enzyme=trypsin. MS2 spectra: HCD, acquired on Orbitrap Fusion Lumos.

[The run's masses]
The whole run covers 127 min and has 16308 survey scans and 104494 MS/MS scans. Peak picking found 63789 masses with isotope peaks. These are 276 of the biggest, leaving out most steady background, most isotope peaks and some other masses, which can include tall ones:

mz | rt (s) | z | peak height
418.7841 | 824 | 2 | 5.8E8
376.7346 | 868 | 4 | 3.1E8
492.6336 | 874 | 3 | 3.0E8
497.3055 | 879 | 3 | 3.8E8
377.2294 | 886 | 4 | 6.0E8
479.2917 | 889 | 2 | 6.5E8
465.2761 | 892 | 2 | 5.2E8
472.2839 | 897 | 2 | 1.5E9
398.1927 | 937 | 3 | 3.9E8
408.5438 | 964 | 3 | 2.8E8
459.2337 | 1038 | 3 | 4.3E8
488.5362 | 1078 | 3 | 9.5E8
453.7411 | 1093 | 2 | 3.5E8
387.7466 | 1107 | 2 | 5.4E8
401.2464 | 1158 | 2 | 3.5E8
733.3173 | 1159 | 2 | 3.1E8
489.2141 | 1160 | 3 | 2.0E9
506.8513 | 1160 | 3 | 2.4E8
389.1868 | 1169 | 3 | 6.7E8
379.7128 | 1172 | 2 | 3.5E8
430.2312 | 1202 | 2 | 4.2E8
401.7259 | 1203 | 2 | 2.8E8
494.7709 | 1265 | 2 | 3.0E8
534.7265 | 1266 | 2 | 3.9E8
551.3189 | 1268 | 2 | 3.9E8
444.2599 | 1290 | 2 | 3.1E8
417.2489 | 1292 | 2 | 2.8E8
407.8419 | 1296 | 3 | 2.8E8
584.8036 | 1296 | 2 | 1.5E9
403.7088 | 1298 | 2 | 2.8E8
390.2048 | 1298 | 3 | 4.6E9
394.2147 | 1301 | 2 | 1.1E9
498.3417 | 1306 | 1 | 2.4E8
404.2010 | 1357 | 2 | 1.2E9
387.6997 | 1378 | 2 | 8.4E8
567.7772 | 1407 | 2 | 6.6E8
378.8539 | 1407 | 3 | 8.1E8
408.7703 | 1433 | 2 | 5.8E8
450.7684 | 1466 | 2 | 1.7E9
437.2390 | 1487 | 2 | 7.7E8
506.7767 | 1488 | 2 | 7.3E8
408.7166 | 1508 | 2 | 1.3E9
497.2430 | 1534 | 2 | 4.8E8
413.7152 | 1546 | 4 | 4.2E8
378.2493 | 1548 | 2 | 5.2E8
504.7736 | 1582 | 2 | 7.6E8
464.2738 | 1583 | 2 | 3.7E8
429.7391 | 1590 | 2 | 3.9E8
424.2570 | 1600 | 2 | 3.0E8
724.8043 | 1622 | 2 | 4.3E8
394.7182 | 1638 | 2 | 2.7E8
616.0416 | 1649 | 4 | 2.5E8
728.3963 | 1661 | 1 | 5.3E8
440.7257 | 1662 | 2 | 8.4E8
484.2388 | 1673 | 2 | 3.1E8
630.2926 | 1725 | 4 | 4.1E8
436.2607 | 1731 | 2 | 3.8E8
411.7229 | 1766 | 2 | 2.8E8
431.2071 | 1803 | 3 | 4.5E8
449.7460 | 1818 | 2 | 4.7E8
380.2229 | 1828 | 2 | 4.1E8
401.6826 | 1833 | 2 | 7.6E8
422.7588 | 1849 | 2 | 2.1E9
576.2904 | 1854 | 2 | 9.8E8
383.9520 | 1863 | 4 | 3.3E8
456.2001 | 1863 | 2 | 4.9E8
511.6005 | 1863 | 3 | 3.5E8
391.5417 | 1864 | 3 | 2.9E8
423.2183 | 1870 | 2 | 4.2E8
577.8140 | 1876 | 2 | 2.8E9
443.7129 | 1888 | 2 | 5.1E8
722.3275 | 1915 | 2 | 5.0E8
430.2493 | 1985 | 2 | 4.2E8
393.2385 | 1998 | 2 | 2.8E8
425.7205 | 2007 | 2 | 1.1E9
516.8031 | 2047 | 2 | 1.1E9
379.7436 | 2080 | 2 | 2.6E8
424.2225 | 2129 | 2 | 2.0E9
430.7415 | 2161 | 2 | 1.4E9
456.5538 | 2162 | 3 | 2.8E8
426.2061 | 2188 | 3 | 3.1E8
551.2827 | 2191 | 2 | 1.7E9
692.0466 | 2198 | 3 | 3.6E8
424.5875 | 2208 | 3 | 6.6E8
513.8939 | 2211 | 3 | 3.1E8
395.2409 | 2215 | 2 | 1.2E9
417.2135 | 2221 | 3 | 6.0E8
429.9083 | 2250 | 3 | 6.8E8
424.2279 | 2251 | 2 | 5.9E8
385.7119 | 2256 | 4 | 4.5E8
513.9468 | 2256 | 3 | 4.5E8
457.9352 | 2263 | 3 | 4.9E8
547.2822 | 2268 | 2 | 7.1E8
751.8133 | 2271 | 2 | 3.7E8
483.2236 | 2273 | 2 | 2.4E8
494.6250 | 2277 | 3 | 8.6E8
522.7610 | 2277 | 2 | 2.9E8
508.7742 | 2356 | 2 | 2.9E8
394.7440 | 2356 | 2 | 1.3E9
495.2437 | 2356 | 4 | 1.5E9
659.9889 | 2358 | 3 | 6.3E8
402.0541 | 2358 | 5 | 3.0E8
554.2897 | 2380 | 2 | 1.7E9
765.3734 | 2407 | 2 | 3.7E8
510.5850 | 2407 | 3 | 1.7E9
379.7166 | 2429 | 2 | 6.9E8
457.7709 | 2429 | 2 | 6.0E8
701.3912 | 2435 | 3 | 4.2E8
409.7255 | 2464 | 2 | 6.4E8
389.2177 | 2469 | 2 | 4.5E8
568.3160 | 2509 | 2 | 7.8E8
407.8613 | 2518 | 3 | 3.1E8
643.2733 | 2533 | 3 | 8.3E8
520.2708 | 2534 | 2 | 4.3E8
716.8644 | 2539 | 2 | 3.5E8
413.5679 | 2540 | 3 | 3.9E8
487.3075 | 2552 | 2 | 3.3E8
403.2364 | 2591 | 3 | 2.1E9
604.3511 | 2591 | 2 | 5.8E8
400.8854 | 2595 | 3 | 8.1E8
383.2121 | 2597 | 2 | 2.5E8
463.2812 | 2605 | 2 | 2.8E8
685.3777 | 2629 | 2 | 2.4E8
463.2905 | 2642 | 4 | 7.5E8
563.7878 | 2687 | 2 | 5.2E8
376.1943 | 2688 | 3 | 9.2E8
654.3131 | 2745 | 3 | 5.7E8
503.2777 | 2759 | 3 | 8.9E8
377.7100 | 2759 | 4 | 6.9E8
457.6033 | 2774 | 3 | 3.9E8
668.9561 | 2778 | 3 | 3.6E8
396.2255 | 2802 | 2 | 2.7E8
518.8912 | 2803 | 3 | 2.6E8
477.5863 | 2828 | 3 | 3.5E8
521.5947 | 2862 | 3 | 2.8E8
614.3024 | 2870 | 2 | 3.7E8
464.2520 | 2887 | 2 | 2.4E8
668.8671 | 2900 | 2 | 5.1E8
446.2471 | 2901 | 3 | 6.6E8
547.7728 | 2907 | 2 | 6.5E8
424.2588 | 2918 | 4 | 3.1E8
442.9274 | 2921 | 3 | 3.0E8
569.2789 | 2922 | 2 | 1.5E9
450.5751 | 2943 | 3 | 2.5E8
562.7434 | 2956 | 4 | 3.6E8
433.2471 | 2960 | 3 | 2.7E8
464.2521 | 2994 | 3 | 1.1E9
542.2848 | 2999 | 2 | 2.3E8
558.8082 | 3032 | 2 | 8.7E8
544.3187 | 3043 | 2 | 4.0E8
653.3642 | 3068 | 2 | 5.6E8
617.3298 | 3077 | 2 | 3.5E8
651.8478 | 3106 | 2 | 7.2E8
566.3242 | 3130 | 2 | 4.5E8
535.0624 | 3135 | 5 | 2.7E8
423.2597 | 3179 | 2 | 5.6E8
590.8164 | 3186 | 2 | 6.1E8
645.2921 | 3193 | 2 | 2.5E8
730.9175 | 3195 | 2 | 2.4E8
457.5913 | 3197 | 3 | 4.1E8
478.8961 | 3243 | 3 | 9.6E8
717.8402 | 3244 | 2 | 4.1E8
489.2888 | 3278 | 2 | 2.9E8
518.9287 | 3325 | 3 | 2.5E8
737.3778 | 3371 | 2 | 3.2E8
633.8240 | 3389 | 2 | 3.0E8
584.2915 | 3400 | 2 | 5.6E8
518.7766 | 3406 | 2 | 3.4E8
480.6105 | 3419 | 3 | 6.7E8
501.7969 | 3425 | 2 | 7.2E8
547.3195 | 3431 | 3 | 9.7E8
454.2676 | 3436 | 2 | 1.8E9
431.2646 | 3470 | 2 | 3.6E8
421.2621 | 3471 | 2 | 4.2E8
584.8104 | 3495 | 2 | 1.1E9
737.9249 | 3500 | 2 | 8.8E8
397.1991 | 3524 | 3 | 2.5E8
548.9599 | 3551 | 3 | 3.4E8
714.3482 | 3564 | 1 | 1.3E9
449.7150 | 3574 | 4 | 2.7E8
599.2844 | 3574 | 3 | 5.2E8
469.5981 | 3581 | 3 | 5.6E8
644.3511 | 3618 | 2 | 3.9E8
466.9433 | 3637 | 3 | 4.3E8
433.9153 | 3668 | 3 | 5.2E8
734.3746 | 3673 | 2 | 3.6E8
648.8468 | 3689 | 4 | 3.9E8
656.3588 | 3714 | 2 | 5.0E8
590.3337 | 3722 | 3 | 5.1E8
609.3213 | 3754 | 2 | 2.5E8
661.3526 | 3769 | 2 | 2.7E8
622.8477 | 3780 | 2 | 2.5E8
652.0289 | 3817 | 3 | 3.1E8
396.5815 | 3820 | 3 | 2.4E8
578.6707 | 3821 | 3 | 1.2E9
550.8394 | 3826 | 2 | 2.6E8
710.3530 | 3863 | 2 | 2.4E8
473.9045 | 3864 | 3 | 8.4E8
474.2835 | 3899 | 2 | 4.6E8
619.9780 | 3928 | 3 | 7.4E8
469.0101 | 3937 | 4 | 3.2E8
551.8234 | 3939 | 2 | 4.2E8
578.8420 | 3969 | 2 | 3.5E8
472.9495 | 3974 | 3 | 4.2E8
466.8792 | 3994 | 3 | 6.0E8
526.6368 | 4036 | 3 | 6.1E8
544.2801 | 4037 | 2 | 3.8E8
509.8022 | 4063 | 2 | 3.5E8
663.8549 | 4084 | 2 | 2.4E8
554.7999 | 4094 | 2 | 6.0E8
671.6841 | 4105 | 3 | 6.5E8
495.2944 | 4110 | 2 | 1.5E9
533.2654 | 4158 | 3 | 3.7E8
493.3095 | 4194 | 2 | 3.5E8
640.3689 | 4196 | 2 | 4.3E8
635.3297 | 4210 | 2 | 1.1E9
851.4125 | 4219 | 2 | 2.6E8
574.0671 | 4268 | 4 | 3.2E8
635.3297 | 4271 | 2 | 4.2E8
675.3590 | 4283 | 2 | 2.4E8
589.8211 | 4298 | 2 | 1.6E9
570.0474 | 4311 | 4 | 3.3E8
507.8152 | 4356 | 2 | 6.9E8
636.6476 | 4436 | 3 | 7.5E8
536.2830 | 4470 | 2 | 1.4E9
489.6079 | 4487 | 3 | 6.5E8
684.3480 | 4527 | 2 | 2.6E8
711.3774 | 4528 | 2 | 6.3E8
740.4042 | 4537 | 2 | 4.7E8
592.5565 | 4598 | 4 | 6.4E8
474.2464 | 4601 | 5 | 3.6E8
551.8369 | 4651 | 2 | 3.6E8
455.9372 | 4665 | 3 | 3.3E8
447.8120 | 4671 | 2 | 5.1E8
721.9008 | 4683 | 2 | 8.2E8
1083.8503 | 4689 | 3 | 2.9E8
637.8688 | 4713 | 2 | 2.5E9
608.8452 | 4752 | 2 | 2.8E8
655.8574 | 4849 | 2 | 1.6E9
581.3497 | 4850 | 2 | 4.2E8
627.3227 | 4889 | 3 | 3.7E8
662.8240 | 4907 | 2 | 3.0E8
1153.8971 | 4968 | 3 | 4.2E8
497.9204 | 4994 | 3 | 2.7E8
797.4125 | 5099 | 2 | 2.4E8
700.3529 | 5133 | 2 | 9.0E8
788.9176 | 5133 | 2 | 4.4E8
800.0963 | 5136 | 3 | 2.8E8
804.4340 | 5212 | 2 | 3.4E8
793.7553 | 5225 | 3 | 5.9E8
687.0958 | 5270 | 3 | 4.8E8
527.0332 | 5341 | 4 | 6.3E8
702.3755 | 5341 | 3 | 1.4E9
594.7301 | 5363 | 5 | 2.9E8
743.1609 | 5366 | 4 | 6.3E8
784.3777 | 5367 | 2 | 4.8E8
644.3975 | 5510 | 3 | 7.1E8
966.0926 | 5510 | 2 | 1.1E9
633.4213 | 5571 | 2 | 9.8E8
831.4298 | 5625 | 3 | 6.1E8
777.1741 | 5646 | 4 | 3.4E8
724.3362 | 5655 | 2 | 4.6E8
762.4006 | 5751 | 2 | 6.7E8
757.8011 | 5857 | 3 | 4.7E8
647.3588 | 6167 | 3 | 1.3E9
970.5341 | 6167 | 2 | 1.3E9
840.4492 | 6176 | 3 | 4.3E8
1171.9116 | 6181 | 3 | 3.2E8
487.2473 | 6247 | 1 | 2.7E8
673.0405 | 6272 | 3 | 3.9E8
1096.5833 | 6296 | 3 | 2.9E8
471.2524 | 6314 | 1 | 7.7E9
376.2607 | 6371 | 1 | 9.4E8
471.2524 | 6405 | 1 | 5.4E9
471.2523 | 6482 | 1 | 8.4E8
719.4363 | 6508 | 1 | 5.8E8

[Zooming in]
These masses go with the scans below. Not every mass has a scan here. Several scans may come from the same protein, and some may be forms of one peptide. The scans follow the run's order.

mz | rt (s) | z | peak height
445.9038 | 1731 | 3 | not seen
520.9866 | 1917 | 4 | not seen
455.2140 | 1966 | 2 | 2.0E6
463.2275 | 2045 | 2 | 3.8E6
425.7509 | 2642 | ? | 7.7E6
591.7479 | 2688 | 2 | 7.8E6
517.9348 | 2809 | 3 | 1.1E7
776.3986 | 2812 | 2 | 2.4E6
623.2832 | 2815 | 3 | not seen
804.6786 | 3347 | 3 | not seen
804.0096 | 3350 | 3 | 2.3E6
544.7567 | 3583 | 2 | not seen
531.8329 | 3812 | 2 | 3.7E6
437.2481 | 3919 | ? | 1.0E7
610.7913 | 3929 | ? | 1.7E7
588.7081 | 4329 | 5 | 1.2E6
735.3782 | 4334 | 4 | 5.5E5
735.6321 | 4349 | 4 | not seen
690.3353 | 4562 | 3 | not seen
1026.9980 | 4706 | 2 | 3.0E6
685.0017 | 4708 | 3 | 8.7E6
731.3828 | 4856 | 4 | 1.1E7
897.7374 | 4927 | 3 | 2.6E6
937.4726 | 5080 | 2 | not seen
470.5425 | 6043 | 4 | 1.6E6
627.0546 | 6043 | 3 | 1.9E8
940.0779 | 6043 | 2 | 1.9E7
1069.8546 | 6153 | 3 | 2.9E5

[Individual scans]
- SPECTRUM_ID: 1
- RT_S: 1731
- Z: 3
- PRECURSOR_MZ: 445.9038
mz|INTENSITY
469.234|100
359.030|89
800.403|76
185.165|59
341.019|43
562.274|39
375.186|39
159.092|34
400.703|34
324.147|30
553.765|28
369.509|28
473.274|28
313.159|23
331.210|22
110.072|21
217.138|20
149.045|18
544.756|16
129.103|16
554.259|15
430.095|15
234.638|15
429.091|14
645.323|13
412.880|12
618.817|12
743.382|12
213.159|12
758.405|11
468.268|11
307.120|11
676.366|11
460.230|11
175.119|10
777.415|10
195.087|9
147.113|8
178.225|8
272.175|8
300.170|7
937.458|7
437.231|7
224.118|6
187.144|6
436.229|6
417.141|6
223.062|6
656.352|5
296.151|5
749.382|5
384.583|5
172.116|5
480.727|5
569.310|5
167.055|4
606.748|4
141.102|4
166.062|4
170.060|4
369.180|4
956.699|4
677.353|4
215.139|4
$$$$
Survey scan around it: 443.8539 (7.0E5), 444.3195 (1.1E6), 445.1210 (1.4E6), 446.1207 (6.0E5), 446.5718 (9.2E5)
Potential peptides:
  VIWHGSSTHGVR, probability 0.99
Peak identities: 110.072 Imm-H, 159.092 Imm-W, 175.119 y1, 185.165 a2, 195.087 int(HG), 213.159 b2, 234.638 y4++, 272.175 int(IW-CO), 296.151 int(WH-CO), 300.170 int(IW), 313.159 y9+++, 324.147 int(WH), 331.210 y3, 375.186 b7-H2O++, 400.703 y8++, 412.880 y11+++, 437.231 int(IWH), 460.230 y9-H2O++, 468.268 y4, 469.234 y9++, 553.765 y10-NH3++, 562.274 y10++, 569.310 y5, 618.817 y11++, 656.352 y6, 743.382 y7, 749.382 b7-H2O, 800.403 y8, 937.458 y9

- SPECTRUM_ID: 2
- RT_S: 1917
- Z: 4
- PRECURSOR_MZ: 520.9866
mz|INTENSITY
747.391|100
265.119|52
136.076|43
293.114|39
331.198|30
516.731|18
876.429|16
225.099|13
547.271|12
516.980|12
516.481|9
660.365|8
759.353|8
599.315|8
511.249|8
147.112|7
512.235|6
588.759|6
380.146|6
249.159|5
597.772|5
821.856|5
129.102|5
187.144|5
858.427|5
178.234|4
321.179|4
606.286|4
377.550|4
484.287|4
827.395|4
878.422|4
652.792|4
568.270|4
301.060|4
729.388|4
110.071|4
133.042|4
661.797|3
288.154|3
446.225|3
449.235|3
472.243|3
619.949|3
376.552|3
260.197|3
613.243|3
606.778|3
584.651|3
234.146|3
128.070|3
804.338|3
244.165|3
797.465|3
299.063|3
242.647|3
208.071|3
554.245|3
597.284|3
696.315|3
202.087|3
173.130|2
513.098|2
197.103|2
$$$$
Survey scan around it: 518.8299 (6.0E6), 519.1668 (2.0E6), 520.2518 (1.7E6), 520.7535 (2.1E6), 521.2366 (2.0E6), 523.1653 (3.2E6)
Potential peptides:
  SHTLELHC(cam)ESQC(cam)DSHLK, probability 0.99
Peak identities: 110.071 Imm-H, 129.102 y1-H2O, 133.042 Imm-C(cam), 147.112 y1, 197.103 a2, 225.099 b2, 242.647 y4++, 260.197 y2, 484.287 y4, 516.481 parent-H2O++++, 516.731 parent-NH3++++, 516.980 parent-NH3++++ isotope, 554.245 b9++, 568.270 b5, 588.759 b10-H2O++, 597.772 b10++, 599.315 y5, 652.792 b11-H2O++, 661.797 b11++, 759.353 y6, 821.856 y13++
Probably co-isolated: YESLTDPSK, 2+, precursor 520.25. Ions: 234.146 y2, 293.114 b2, 331.198 y3, 380.146 b3, 446.225 y4, 547.271 y5, 747.391 y7, 876.429 y8

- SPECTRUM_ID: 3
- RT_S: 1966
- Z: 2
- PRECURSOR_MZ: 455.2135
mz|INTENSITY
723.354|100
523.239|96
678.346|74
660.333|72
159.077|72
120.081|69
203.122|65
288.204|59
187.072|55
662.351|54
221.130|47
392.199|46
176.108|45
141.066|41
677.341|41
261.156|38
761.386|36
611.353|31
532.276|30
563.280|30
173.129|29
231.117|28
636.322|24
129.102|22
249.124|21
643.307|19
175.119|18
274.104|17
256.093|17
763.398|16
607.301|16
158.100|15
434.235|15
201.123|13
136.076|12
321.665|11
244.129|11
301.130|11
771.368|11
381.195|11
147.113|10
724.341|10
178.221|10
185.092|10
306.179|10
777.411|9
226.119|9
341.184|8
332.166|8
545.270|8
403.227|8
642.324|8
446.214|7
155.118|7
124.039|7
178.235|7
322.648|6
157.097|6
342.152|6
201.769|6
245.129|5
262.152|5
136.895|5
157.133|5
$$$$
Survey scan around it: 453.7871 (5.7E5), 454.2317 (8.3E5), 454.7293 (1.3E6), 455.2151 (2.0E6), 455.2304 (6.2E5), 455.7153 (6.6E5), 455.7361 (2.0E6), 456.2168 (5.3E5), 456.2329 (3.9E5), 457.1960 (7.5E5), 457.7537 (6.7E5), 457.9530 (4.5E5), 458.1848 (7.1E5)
Potential peptides:
  GESIMMNK, probability 0.99
Peak identities: 129.102 y1-H2O, 147.113 y1, 159.077 a2, 187.072 b2, 244.129 y2-NH3, 256.093 b3-H2O, 261.156 y2, 274.104 b3, 332.166 int(SIM), 392.199 y3, 523.239 y4, 636.322 y5, 723.354 y6

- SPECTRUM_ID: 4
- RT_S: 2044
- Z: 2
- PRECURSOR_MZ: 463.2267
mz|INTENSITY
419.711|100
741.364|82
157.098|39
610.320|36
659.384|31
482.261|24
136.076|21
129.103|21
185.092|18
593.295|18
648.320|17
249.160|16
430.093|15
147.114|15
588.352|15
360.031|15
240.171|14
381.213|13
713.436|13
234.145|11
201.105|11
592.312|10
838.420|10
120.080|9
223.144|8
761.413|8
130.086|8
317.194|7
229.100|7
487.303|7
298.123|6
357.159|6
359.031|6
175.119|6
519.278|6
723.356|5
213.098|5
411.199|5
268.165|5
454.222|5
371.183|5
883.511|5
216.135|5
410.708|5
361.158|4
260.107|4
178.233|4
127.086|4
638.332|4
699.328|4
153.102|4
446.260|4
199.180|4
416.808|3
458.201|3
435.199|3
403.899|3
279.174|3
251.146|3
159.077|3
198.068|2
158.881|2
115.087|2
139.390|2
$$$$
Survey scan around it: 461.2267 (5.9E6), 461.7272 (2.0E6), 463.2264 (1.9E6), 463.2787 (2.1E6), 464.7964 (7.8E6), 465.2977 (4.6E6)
Potential peptides:
  SPMQTFSK, probability 0.99
Peak identities: 120.080 Imm-F, 129.103 y1-H2O, 130.086 y1-NH3, 147.114 y1, 157.098 a2, 185.092 b2, 201.105 int(PM-CO), 216.135 y2-H2O, 229.100 int(PM), 234.145 y2, 260.107 int(MQ), 298.123 b3-H2O, 357.159 int(PMQ), 371.183 y6++, 381.213 y3, 410.708 y7-H2O++, 411.199 y7-NH3++, 419.711 y7++, 454.222 parent-H2O++, 482.261 y4, 592.312 y5-H2O, 593.295 y5-NH3, 610.320 y5, 723.356 y6-H2O, 741.364 y6, 838.420 y7

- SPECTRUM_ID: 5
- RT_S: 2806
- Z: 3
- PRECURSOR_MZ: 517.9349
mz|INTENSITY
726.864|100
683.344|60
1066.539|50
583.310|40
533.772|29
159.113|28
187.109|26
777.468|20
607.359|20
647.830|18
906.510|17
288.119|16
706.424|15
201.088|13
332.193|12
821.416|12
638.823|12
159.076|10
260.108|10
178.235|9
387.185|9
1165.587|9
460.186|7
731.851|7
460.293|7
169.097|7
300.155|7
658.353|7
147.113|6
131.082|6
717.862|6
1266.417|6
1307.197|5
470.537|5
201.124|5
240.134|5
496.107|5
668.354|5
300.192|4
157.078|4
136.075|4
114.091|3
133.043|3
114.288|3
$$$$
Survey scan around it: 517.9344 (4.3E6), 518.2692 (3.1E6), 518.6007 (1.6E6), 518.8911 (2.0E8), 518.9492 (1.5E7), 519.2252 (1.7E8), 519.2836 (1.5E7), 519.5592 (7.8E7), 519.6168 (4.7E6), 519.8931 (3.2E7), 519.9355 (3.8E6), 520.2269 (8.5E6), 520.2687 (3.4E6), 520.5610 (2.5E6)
Potential peptides:
  VSAEVC(cam)EAVFKGQK, probability 0.99
Peak identities: 131.082 int(SA-CO), 133.043 Imm-C(cam), 147.113 y1, 159.076 int(SA), 159.113 a2, 169.097 b2-H2O, 187.109 b2, 201.088 int(AE), 240.134 b3-H2O, 260.108 int(VC(cam)), 288.119 int(SAE), 300.155 int(AEV), 332.193 y3, 387.185 b4, 460.186 int(AEVC(cam)), 460.293 y4, 533.772 y9++, 583.310 y10++, 607.359 y5, 638.823 y11-H2O++, 647.830 y11++, 683.344 y12++, 706.424 y6, 717.862 y13-H2O++, 726.864 y13++, 777.468 y7, 906.510 y8, 1066.539 y9, 1165.587 y10

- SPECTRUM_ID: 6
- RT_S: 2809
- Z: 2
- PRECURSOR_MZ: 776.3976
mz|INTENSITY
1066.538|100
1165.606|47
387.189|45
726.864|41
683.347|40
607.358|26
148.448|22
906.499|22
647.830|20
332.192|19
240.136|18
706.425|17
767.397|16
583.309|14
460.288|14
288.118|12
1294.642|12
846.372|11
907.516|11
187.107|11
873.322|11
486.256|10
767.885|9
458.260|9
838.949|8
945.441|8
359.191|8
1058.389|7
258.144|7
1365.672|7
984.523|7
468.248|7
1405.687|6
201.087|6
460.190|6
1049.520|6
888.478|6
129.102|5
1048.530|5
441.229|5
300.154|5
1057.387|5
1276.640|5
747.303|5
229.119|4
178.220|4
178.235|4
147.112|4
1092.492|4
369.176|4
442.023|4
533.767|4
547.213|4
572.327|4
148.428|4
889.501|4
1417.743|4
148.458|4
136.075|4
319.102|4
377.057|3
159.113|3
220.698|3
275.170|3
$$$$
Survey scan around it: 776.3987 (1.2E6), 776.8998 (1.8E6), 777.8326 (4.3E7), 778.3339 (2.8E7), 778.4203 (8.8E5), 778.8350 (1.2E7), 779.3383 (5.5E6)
The same neutral mass as scan 5, in a different charge state and at about the same time. The peaks in common include that scan's y8, y9, y9++, y10, y10++, y11++, y12++ and y13++.
Potential peptides:
  VSAEVC(cam)EAVFKGQK, probability 0.99
Peak identities: 129.102 y1-H2O, 147.112 y1, 159.113 a2, 187.107 b2, 201.087 int(AE), 229.119 int(EV), 240.136 b3-H2O, 258.144 b3, 275.170 y2, 288.118 int(SAE), 300.154 int(AEV), 332.192 y3, 359.191 a4, 369.176 b4-H2O, 387.189 b4, 458.260 a5, 460.288 y4, 468.248 b5-H2O, 486.256 b5, 533.767 y9++, 583.309 y10++, 607.358 y5, 647.830 y11++, 683.347 y12++, 706.425 y6, 726.864 y13++, 767.397 parent-H2O++, 767.885 parent-NH3++, 846.372 b8, 888.478 y8-H2O, 906.499 y8, 945.441 b9, 1048.530 y9-H2O, 1049.520 y9-NH3, 1066.538 y9, 1092.492 b10, 1165.606 y10, 1276.640 y11-H2O, 1294.642 y11, 1365.672 y12, 1405.687 b13

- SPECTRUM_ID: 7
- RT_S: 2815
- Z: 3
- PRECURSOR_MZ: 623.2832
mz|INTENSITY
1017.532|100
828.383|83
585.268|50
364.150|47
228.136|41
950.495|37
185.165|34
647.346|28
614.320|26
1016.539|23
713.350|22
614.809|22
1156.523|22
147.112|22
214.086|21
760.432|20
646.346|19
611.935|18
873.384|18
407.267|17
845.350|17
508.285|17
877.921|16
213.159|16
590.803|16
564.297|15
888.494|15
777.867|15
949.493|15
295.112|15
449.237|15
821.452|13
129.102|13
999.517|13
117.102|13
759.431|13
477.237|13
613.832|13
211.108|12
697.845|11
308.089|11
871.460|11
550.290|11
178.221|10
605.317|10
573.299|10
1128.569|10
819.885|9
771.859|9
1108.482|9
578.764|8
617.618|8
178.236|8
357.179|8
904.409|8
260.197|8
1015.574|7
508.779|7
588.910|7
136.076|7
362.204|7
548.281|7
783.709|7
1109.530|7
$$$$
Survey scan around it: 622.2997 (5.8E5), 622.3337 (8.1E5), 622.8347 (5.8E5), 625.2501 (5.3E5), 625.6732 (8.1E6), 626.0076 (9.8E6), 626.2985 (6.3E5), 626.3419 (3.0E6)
Potential peptides:
  N(deam)PNGEKAPWC(cam)YTTNSK, probability 0.70
  NPN(deam)GEKAPWC(cam)YTTNSK, probability 0.10
  something else, probability 0.20
Peak identities under the best match: 129.102 y1-H2O, 136.076 Imm-Y, 147.112 y1, 357.179 y6++, 449.237 y4, 550.290 y5, 578.764 y9++, 617.618 parent-NH3+++, 713.350 y6, 819.885 y14-NH3++, 828.383 y14++, 873.384 y7, 1156.523 y9

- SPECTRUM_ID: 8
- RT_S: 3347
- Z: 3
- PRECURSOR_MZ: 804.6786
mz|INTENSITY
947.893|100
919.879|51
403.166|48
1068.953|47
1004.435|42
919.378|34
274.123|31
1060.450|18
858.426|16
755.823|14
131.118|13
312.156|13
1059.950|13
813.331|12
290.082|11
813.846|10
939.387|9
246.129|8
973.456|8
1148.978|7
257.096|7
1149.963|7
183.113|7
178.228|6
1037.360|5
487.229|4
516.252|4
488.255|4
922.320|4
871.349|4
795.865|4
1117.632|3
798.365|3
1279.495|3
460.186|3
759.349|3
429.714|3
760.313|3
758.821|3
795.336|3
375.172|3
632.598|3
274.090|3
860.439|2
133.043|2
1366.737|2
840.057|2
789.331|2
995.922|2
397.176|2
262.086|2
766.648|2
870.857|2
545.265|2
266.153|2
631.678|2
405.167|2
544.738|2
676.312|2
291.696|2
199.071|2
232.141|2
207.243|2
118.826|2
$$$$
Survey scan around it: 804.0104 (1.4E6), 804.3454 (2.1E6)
Potential peptides:
  LC(cam)EIGPDDC(cam)YVDDGYSYRGR with an M+2 precursor, probability 0.99
Peak identities: 133.043 Imm-C(cam), 232.141 y2, 246.129 a2, 262.086 int(C(cam)E-CO), 274.123 b2, 290.082 int(C(cam)E), 375.172 a3, 403.166 b3, 429.714 y7++, 460.186 int(C(cam)EIG), 487.229 y8++, 488.255 a4, 516.252 b4, 544.738 y9++, 755.823 y12++, 813.331 y13++, 858.426 y7, 870.857 y14++, 919.378 y15++, 919.879 y15++ isotope, 939.387 y16-NH3++, 947.893 y16++, 973.456 y8, 995.922 y17-NH3++, 1004.435 y17++, 1059.950 y18-H2O++, 1060.450 y18-NH3++, 1068.953 y18++, 1148.978 y19++

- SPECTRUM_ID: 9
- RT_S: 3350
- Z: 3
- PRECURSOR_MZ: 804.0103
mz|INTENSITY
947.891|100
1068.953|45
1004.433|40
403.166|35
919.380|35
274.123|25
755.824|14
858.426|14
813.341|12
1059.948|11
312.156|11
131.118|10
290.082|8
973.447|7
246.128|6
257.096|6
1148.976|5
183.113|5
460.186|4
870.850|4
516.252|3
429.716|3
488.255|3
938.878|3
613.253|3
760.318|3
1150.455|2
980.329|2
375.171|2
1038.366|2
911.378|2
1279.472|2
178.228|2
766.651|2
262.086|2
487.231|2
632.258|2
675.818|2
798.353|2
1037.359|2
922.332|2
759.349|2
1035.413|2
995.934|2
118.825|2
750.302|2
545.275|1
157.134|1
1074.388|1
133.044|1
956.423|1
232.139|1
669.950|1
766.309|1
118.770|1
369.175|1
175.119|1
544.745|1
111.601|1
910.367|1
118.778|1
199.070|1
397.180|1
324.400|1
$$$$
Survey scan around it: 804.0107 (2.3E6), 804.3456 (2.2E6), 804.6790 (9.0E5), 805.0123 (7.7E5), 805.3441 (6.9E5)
Potential peptides:
  LC(cam)EIGPDDC(cam)YVDDGYSYRGR, probability 0.99
Peak identities: 133.044 Imm-C(cam), 175.119 y1, 232.139 y2, 246.128 a2, 262.086 int(C(cam)E-CO), 274.123 b2, 290.082 int(C(cam)E), 375.171 a3, 403.166 b3, 429.716 y7++, 460.186 int(C(cam)EIG), 487.231 y8++, 488.255 a4, 516.252 b4, 544.745 y9++, 675.818 y11++, 755.824 y12++, 813.341 y13++, 858.426 y7, 870.850 y14++, 910.367 y15-H2O++, 919.380 y15++, 938.878 y16-H2O++, 947.891 y16++, 956.423 y8-NH3, 973.447 y8, 1004.433 y17++, 1059.948 y18-H2O++, 1068.953 y18++, 1148.976 y19++

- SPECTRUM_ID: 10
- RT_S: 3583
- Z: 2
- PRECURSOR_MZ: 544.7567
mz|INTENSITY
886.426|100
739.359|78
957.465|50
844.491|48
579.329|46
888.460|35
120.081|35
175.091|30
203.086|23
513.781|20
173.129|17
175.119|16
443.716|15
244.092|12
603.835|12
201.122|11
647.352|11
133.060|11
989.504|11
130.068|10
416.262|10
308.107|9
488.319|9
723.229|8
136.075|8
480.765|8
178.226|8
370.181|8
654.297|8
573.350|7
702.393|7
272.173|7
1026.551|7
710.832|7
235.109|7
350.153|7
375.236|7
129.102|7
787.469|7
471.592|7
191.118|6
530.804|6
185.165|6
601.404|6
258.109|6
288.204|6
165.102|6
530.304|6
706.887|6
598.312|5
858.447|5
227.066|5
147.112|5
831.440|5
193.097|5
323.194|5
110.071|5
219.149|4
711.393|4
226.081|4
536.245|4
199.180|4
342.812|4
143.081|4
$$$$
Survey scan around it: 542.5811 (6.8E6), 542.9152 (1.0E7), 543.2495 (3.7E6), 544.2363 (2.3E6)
Potential peptides:
  MAFC(cam)YQIR, probability 0.99
Peak identities: 120.081 Imm-F, 136.075 Imm-Y, 175.091 a2, 175.119 y1, 203.086 b2, 288.204 y2, 308.107 int(FC(cam)), 350.153 b3, 370.181 y5++, 416.262 y3, 443.716 y6++, 536.245 parent-NH3++, 579.329 y4, 739.359 y5, 886.426 y6, 957.465 y7

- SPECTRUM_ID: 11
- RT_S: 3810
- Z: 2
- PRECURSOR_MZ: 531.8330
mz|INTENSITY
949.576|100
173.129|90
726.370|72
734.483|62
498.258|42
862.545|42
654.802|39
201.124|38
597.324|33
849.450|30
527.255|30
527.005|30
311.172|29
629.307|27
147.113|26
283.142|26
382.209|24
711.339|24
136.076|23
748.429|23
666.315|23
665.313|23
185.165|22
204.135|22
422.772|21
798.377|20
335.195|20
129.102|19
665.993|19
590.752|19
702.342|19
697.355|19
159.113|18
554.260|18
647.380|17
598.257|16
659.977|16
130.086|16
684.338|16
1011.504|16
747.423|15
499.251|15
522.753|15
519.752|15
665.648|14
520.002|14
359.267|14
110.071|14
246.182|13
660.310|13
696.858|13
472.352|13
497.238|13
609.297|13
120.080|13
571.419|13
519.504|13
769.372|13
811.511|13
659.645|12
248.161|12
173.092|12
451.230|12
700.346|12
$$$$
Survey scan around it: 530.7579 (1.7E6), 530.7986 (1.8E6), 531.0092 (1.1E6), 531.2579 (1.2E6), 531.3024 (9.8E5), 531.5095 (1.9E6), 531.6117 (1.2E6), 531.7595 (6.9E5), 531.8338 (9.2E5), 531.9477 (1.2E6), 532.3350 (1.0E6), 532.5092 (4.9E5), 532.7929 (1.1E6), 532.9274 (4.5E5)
Potential peptides:
  ISQYVLIVK, probability 0.99
Peak identities: 129.102 y1-H2O, 130.086 y1-NH3, 136.076 Imm-Y, 147.113 y1, 173.129 a2, 201.124 b2, 246.182 y2, 311.172 b3-H2O, 359.267 y3, 472.352 y4, 571.419 y5, 734.483 y6, 862.545 y7, 949.576 y8

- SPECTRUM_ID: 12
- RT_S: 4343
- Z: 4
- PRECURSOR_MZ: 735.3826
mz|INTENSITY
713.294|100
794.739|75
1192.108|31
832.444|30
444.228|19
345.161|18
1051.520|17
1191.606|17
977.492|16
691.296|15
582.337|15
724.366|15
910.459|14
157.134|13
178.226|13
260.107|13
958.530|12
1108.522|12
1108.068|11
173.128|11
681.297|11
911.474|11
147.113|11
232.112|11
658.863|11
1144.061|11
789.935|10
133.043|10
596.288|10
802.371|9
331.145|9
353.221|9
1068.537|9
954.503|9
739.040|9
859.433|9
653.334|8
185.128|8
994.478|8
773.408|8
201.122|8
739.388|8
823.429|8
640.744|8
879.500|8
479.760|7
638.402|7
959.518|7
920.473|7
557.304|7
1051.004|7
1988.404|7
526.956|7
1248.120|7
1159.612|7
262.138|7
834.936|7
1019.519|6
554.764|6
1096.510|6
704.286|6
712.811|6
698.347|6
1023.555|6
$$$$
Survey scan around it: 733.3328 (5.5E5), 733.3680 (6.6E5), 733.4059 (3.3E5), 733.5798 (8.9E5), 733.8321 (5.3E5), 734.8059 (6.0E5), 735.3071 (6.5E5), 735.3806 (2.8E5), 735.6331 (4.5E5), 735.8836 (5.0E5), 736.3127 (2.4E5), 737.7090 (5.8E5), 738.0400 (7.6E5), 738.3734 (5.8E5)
Potential peptides:
  IAC(cam)VLPALM(ox)DGIQSHPHKPFYTIGEK, probability 0.90
Peak identities: 133.043 Imm-C(cam), 147.113 y1, 157.134 a2, 185.128 b2, 331.145 int(AC(cam)V), 345.161 b3, 444.228 b4, 557.304 b5, 658.863 y11++, 794.739 y21+++, 832.444 y22+++, 834.936 y14++, 911.474 y16-NH3++, 954.503 y8, 977.492 y17++, 1051.004 y18++, 1191.606 y21++, 1192.108 y21++ isotope, 1248.120 y22++

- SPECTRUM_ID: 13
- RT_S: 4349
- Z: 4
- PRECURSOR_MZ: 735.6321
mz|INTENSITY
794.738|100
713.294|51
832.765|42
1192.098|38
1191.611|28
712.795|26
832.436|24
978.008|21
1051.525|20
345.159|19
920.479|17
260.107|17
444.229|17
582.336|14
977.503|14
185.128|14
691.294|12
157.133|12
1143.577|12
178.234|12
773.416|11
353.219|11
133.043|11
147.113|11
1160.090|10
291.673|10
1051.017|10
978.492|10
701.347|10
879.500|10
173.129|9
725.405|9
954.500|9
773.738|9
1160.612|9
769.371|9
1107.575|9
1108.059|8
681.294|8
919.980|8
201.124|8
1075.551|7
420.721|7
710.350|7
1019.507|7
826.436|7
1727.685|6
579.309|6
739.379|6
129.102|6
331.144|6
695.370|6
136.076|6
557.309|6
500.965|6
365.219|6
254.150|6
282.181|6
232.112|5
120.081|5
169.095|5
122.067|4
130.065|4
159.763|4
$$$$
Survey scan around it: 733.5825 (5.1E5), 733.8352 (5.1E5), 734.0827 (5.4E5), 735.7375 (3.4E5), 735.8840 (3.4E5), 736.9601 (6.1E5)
Potential peptides:
  IAC(cam)VLPALM(ox)DGIQSHPHKPFYTIGEK with an M+1 precursor, probability 0.90
Peak identities: 120.081 Imm-F, 129.102 y1-H2O, 133.043 Imm-C(cam), 136.076 Imm-Y, 147.113 y1, 157.133 a2, 185.128 b2, 282.181 int(LPA), 331.144 int(AC(cam)V), 345.159 b3, 444.229 b4, 557.309 b5, 725.405 b7, 794.738 y21+++, 832.436 y22+++, 832.765 y22+++ isotope, 919.980 y16++, 920.479 y16++ isotope, 954.500 y8, 977.503 y17++, 978.008 y17++ isotope, 1051.017 y18++, 1051.525 y18++ isotope, 1107.575 y19++, 1191.611 y21++

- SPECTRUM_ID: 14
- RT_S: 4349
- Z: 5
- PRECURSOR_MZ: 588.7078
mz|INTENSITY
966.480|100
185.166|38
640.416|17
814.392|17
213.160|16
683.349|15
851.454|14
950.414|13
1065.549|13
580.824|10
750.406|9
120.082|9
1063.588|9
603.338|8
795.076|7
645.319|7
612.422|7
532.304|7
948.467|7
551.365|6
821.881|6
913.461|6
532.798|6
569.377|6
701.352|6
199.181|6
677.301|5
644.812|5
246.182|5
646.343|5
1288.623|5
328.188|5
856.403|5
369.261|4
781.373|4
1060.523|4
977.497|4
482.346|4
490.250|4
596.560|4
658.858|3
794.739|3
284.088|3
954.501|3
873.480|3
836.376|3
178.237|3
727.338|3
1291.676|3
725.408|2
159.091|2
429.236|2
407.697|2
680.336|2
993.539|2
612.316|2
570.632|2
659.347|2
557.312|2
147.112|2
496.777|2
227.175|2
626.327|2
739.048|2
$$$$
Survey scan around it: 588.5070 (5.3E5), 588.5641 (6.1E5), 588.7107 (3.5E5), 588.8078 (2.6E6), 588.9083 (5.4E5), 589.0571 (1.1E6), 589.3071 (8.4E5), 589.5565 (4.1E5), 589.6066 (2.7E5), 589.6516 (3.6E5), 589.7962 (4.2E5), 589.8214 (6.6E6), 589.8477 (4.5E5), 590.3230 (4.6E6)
Potential peptides:
  IAC(cam)VLPALM(ox)DGIQSHPHKPFYTIGEK with an M+1 precursor, probability 0.35
  something else, probability 0.65
Peak identities: 120.082 Imm-F, 147.112 y1, 429.236 y4-NH3, 532.798 y9-H2O++, 557.312 b5, 658.858 y11++, 725.408 b7, 794.739 y21+++, 795.076 y21+++ isotope, 954.501 y8, 977.497 y17++, 1065.549 y9-NH3

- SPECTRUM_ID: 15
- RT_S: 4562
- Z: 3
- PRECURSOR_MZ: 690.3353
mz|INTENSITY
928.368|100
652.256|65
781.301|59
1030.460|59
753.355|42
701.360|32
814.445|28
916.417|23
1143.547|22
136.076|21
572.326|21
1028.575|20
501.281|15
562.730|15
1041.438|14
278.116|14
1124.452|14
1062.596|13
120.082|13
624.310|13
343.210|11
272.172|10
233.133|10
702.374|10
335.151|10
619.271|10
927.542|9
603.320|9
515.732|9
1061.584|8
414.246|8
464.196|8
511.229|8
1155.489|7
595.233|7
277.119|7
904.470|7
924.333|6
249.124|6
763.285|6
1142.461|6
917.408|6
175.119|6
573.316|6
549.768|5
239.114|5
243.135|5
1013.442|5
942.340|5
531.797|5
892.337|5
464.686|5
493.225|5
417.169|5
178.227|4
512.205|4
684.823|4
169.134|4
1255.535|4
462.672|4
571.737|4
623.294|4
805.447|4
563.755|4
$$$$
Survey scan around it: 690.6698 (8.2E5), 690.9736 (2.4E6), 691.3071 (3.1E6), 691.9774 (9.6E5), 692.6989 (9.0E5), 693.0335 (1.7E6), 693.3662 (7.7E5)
Potential peptides:
  M(ox)TGGGFGGC(cam)TVTLLEASAAPR, probability 0.99
Peak identities: 120.082 Imm-F, 175.119 y1, 272.172 y2, 278.116 a3, 343.210 y3, 414.246 y4, 501.281 y5, 572.326 y6, 701.360 y7, 814.445 y8, 924.333 b10-H2O, 927.542 y9, 942.340 b10, 1028.575 y10, 1124.452 b12-H2O, 1142.461 b12, 1255.535 b13
Probably co-isolated: THNSALEYNIFEGMEC(cam)R, 3+, precursor 690.97. Ions: 239.114 b2, 335.151 y2, 464.196 y3, 511.229 b5, 595.233 y4, 624.310 b6, 652.256 y5, 753.355 b7, 781.301 y6, 916.417 b8, 928.368 y7, 1030.460 b9, 1143.547 b10, 1155.489 y9

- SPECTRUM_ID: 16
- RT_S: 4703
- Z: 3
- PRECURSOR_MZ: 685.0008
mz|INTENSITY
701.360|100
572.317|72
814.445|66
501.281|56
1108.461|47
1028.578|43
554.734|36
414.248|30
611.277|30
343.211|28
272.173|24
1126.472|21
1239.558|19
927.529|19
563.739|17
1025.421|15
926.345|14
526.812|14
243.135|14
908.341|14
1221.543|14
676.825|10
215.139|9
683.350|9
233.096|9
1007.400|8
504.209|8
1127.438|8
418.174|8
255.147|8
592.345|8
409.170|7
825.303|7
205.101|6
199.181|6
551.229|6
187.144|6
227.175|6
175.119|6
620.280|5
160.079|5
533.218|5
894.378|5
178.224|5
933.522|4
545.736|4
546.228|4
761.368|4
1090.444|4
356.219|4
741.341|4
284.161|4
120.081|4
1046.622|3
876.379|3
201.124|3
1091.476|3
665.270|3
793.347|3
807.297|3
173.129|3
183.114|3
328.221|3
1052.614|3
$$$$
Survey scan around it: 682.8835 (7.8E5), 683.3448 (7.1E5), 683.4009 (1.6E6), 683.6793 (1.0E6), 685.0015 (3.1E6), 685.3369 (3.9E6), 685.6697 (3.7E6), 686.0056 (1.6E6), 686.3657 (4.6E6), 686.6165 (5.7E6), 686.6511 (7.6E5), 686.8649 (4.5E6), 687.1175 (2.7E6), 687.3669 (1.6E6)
Against scan 15, the neutral mass is about 16.00 Da lighter. The peaks in common include scan 15's y3, y4, y5, y6, y7, y8, y9 and y10. Moved by the same mass: scan 15's b10 to 926.345, b12 to 1126.472, b13 to 1239.558.
Potential peptides:
  MTGGGFGGC(cam)TVTLLEASAAPR, probability 0.99
Peak identities: 120.081 Imm-F, 173.129 int(TV-CO), 175.119 y1, 183.114 int(TV-H2O), 187.144 int(TL-CO), 199.181 int(LL-CO), 201.124 int(TV), 205.101 a2, 215.139 int(TL), 227.175 int(LL), 233.096 b2, 243.135 int(LE), 255.147 y2-NH3, 272.173 y2, 343.211 y3, 356.219 int(LLE), 414.248 y4, 418.174 int(GC(cam)TV), 501.281 y5, 533.218 b6-H2O, 551.229 b6, 572.317 y6, 665.270 b8, 683.350 y7-H2O, 701.360 y7, 807.297 b9-H2O, 814.445 y8, 825.303 b9, 908.341 b10-H2O, 926.345 b10, 927.529 y9, 1007.400 b11-H2O, 1025.421 b11, 1028.578 y10, 1108.461 b12-H2O, 1126.472 b12, 1221.543 b13-H2O, 1239.558 b13

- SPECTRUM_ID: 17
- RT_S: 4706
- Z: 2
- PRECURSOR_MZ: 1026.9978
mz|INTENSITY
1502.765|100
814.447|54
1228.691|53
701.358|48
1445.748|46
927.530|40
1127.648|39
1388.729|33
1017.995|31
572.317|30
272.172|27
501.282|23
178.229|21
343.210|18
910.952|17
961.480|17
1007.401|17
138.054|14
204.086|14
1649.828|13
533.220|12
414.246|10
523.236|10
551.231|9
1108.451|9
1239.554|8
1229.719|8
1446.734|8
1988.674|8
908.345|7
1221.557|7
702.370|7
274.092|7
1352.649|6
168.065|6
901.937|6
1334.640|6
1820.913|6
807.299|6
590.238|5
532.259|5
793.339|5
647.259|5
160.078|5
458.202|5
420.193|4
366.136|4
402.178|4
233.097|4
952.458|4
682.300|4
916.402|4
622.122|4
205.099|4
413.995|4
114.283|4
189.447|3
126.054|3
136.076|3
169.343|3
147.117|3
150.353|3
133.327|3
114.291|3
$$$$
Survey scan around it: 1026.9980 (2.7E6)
Same neutral mass as scan 16, at another charge and at about the same time. Shared peaks include scan 16's y2, y3, y4, y5, y6, y7, y8 and y9.
Potential peptides:
  MTGGGFGGC(cam)TVTLLEASAAPR, probability 0.99
Peak identities: 205.099 a2, 233.097 b2, 272.172 y2, 343.210 y3, 414.246 y4, 501.282 y5, 523.236 a6, 533.220 b6-H2O, 551.231 b6, 572.317 y6, 590.238 b7-H2O, 647.259 b8-H2O, 701.358 y7, 807.299 b9-H2O, 814.447 y8, 901.937 y19-H2O++, 908.345 b10-H2O, 910.952 y19++, 927.530 y9, 961.480 y20++, 1007.401 b11-H2O, 1017.995 parent-H2O++, 1108.451 b12-H2O, 1127.648 y11, 1221.557 b13-H2O, 1228.691 y12, 1239.554 b13, 1334.640 b14-H2O, 1352.649 b14, 1388.729 y13, 1445.748 y14, 1502.765 y15, 1649.828 y16, 1820.913 y19

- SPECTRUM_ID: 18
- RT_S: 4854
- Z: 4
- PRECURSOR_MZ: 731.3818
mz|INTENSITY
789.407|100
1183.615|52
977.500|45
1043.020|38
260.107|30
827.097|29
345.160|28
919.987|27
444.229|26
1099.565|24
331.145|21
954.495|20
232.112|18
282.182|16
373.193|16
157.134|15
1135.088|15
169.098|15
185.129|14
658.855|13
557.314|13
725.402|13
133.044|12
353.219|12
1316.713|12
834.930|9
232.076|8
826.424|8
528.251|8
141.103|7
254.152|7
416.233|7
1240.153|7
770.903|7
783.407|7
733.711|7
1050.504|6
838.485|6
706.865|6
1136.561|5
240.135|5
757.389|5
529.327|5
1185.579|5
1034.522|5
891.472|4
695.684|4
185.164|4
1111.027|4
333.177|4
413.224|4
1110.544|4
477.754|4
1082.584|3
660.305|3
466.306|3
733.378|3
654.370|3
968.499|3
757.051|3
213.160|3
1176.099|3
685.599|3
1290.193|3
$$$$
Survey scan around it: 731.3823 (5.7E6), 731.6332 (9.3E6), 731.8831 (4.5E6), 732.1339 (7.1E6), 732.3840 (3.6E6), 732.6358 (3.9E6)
Relative to scan 12, the neutral mass is about 16.00 Da lighter. The peaks in common include that scan's b2, b3, b4, b5, y8, y11++, y14++ and y17++. Moved by the same mass, divided by the ion's charge: that scan's y18++ to 1043.020, y21++ to 1183.615, y21+++ to 789.407, y22+++ to 827.097.
Potential peptides:
  IAC(cam)VLPALMDGIQSHPHKPFYTIGEK, probability 0.99
Peak identities: 133.044 Imm-C(cam), 141.103 int(PA-CO), 157.134 a2, 169.098 int(PA), 185.129 b2, 185.164 int(VL-CO), 213.160 int(VL), 232.076 int(AC(cam)), 232.112 int(C(cam)V-CO), 260.107 int(C(cam)V), 282.182 int(LPA), 331.145 int(AC(cam)V), 333.177 y3, 345.160 b3, 373.193 int(C(cam)VL), 413.224 int(PALM), 416.233 a4, 444.229 b4, 477.754 y8++, 528.251 int(PALMD), 557.314 b5, 654.370 b6, 658.855 y11++, 695.684 y18+++, 725.402 b7, 733.378 y19+++, 733.711 y19+++ isotope, 757.051 y20+++, 757.389 y20+++ isotope, 770.903 y13++, 789.407 y21+++, 826.424 b22+++, 827.097 y22+++, 834.930 y14++, 838.485 b8, 891.472 y15++, 919.987 y16++, 954.495 y8, 968.499 y17-H2O++, 977.500 y17++, 1034.522 y18-NH3++, 1043.020 y18++, 1082.584 y9, 1099.565 y19++, 1135.088 y20++, 1183.615 y21++, 1240.153 y22++, 1316.713 y11

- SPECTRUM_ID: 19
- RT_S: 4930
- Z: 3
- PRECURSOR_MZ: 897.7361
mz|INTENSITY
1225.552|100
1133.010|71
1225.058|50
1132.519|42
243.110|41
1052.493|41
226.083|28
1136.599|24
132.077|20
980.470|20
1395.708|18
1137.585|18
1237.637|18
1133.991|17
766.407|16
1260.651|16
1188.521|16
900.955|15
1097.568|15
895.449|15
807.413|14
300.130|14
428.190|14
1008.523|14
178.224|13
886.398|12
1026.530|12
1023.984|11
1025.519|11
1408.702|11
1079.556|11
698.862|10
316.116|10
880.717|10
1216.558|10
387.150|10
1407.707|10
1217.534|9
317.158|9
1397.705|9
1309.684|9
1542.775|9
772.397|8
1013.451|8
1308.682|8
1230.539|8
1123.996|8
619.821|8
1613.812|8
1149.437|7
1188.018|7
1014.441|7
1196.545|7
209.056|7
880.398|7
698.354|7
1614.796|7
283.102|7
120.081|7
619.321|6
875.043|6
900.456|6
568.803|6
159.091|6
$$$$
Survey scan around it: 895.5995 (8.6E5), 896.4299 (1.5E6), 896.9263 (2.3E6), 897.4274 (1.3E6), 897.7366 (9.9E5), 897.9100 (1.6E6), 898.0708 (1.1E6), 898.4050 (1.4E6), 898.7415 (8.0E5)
Potential peptides:
  NQGQC(cam)GSC(cam)WAFSATGALEGQMFRK, probability 0.99
Peak identities: 120.081 Imm-F, 159.091 Imm-W, 226.083 b2-NH3, 243.110 b2, 283.102 b3-NH3, 300.130 b3, 428.190 b4, 568.803 y10++, 619.321 y11++, 619.821 y11++ isotope, 698.354 y13++, 698.862 y13++ isotope, 766.407 y6, 807.413 y15++, 895.449 y7, 900.456 y16++, 980.470 y17++, 1008.523 y8, 1023.984 y18++, 1052.493 y19++, 1079.556 y9, 1123.996 y20-NH3++, 1132.519 y20++, 1136.599 y10, 1149.437 b10, 1188.018 y21-NH3++, 1188.521 y21-NH3++ isotope, 1196.545 y21++, 1225.058 y22++, 1225.552 y22++ isotope, 1237.637 y11, 1308.682 y12, 1309.684 y12 isotope, 1395.708 y13, 1542.775 y14, 1613.812 y15

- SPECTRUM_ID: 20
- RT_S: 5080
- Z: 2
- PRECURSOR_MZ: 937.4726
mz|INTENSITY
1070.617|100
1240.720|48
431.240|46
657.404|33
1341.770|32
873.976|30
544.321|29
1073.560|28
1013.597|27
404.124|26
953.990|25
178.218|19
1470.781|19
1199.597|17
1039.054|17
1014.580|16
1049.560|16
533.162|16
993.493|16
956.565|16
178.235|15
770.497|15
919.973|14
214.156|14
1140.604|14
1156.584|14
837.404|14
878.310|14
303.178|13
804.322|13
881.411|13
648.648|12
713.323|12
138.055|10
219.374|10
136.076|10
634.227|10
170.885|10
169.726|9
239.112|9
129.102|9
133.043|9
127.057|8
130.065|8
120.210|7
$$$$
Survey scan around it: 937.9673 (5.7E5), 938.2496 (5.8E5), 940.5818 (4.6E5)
Potential peptides:
  C(cam)DQETGLGGWLLIQQR, probability 0.99
Peak identities: 133.043 a1, 303.178 y2, 404.124 b3, 431.240 y3, 533.162 b4, 544.321 y4, 657.404 y5, 770.497 y6, 804.322 b7, 956.565 y7, 1013.597 y8, 1070.617 y9, 1240.720 y11, 1341.770 y12, 1470.781 y13

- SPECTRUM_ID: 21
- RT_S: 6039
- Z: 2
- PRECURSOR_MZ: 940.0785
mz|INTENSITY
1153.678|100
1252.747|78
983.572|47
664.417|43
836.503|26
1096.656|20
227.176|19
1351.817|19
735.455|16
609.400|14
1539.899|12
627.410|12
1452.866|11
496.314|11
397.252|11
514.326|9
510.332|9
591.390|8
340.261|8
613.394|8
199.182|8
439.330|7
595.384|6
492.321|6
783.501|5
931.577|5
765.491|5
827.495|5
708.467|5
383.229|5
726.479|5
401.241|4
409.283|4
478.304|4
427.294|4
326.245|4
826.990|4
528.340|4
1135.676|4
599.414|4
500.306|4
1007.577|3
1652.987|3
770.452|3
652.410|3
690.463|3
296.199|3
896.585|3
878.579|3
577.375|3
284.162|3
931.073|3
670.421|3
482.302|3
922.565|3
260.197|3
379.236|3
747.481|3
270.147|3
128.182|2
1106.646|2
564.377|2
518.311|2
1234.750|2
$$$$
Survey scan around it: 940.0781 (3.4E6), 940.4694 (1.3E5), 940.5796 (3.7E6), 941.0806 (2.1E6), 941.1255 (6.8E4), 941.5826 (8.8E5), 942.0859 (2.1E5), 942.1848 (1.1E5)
Potential peptides:
  LLLSTVVGLFTAPGLHLK, probability 0.99
Peak identities: 199.182 a2, 227.176 b2, 260.197 y2, 270.147 int(TAP), 340.261 b3, 401.241 int(LSTV), 409.283 b4-H2O, 427.294 b4, 518.311 int(PGLHL), 528.340 b5, 599.414 a6, 609.400 b6-H2O, 627.410 b6, 664.417 y6, 708.467 b7-H2O, 726.479 b7, 735.455 y7, 765.491 b8-H2O, 770.452 y15++, 783.501 b8, 826.990 y16++, 827.495 y16++ isotope, 836.503 y8, 878.579 b9-H2O, 896.585 b9, 931.073 parent-H2O++, 931.577 parent-H2O++ isotope, 983.572 y9, 1096.656 y10, 1135.676 y11-H2O, 1153.678 y11, 1252.747 y12, 1351.817 y13, 1452.866 y14, 1539.899 y15, 1652.987 y16

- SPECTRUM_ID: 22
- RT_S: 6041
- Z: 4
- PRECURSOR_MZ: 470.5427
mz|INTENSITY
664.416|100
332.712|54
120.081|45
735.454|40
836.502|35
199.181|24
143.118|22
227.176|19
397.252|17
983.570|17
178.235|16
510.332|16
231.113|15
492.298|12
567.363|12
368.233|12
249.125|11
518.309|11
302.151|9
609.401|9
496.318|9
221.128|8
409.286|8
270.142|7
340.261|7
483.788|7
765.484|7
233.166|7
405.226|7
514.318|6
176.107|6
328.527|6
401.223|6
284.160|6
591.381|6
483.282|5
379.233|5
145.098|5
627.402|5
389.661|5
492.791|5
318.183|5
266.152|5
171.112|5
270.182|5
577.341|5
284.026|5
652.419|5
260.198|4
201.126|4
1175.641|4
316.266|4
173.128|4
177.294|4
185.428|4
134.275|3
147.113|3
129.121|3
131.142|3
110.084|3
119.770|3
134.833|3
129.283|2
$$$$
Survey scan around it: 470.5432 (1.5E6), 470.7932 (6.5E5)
The same neutral mass as scan 21, in a different charge state and at about the same time. The peaks in common include scan 21's b2, b3, b6, y2, y6, y7, y8 and y9.
Potential peptides:
  LLLSTVVGLFTAPGLHLK, probability 0.99
Peak identities: 120.081 Imm-F, 143.118 int(GL-CO), 147.113 y1, 171.112 int(GL), 173.128 int(LS-CO), 199.181 a2, 201.126 int(LS), 221.128 int(FT-CO), 227.176 b2, 231.113 int(FT-H2O), 249.125 int(FT), 260.198 y2, 270.182 int(VGL), 318.183 int(GLF), 328.527 y9+++, 332.712 y6++, 340.261 b3, 368.233 y7++, 397.252 y3, 405.226 int(PGLH), 409.286 b4-H2O, 483.282 y9-H2O++, 518.309 int(PGLHL), 567.363 y5, 577.341 y11++, 609.401 b6-H2O, 627.402 b6, 664.416 y6, 735.454 y7, 765.484 b8-H2O, 836.502 y8, 983.570 y9

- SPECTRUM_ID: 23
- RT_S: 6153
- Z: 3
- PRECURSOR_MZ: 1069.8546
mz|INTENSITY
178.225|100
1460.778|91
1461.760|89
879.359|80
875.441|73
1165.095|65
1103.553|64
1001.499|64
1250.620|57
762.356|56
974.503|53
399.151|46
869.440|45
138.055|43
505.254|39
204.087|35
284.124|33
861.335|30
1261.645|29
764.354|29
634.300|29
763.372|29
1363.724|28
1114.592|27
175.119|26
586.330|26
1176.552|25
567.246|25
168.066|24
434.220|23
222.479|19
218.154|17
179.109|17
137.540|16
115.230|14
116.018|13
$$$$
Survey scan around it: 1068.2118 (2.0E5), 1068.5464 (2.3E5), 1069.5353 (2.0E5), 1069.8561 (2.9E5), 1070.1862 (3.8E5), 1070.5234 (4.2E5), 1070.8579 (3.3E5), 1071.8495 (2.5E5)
Potential peptides:
  MYPADDSVPLSAGTVDQPLFEVIQEAMQR, probability 0.90
Peak identities: 175.119 y1, 284.124 int(PAD), 399.151 int(PADD), 434.220 y3, 505.254 y4, 634.300 y5, 762.356 y6, 861.335 b8-H2O, 875.441 y7, 879.359 b8, 974.503 y8, 1103.553 y9, 1165.095 y21++, 1250.620 y10, 1363.724 y11, 1460.778 y12

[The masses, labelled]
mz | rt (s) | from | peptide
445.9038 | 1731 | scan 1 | VIWHGSSTHGVR
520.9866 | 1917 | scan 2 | SHTLELHC(cam)ESQC(cam)DSHLK
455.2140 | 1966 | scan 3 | GESIMMNK
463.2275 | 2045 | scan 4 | SPMQTFSK
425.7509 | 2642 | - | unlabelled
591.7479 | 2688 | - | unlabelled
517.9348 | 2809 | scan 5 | VSAEVC(cam)EAVFKGQK
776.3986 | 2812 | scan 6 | VSAEVC(cam)EAVFKGQK
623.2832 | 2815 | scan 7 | N(deam)PNGEKAPWC(cam)YTTNSK (uncertain)
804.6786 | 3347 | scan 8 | LC(cam)EIGPDDC(cam)YVDDGYSYRGR with an M+2 precursor
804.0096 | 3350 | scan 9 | LC(cam)EIGPDDC(cam)YVDDGYSYRGR
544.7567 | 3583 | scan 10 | MAFC(cam)YQIR
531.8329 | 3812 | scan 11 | ISQYVLIVK
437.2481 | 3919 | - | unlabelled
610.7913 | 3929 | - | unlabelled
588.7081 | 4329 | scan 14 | IAC(cam)VLPALM(ox)DGIQSHPHKPFYTIGEK with an M+1 precursor (only a guess)
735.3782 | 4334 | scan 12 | IAC(cam)VLPALM(ox)DGIQSHPHKPFYTIGEK
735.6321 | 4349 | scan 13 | IAC(cam)VLPALM(ox)DGIQSHPHKPFYTIGEK with an M+1 precursor
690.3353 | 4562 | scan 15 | M(ox)TGGGFGGC(cam)TVTLLEASAAPR
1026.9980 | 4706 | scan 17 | MTGGGFGGC(cam)TVTLLEASAAPR
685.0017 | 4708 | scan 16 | MTGGGFGGC(cam)TVTLLEASAAPR
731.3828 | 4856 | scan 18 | IAC(cam)VLPALMDGIQSHPHKPFYTIGEK
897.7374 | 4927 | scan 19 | NQGQC(cam)GSC(cam)WAFSATGALEGQMFRK
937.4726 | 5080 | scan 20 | C(cam)DQETGLGGWLLIQQR
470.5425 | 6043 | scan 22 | LLLSTVVGLFTAPGLHLK
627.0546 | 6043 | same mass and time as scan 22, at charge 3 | LLLSTVVGLFTAPGLHLK
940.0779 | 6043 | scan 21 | LLLSTVVGLFTAPGLHLK
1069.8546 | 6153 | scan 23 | MYPADDSVPLSAGTVDQPLFEVIQEAMQR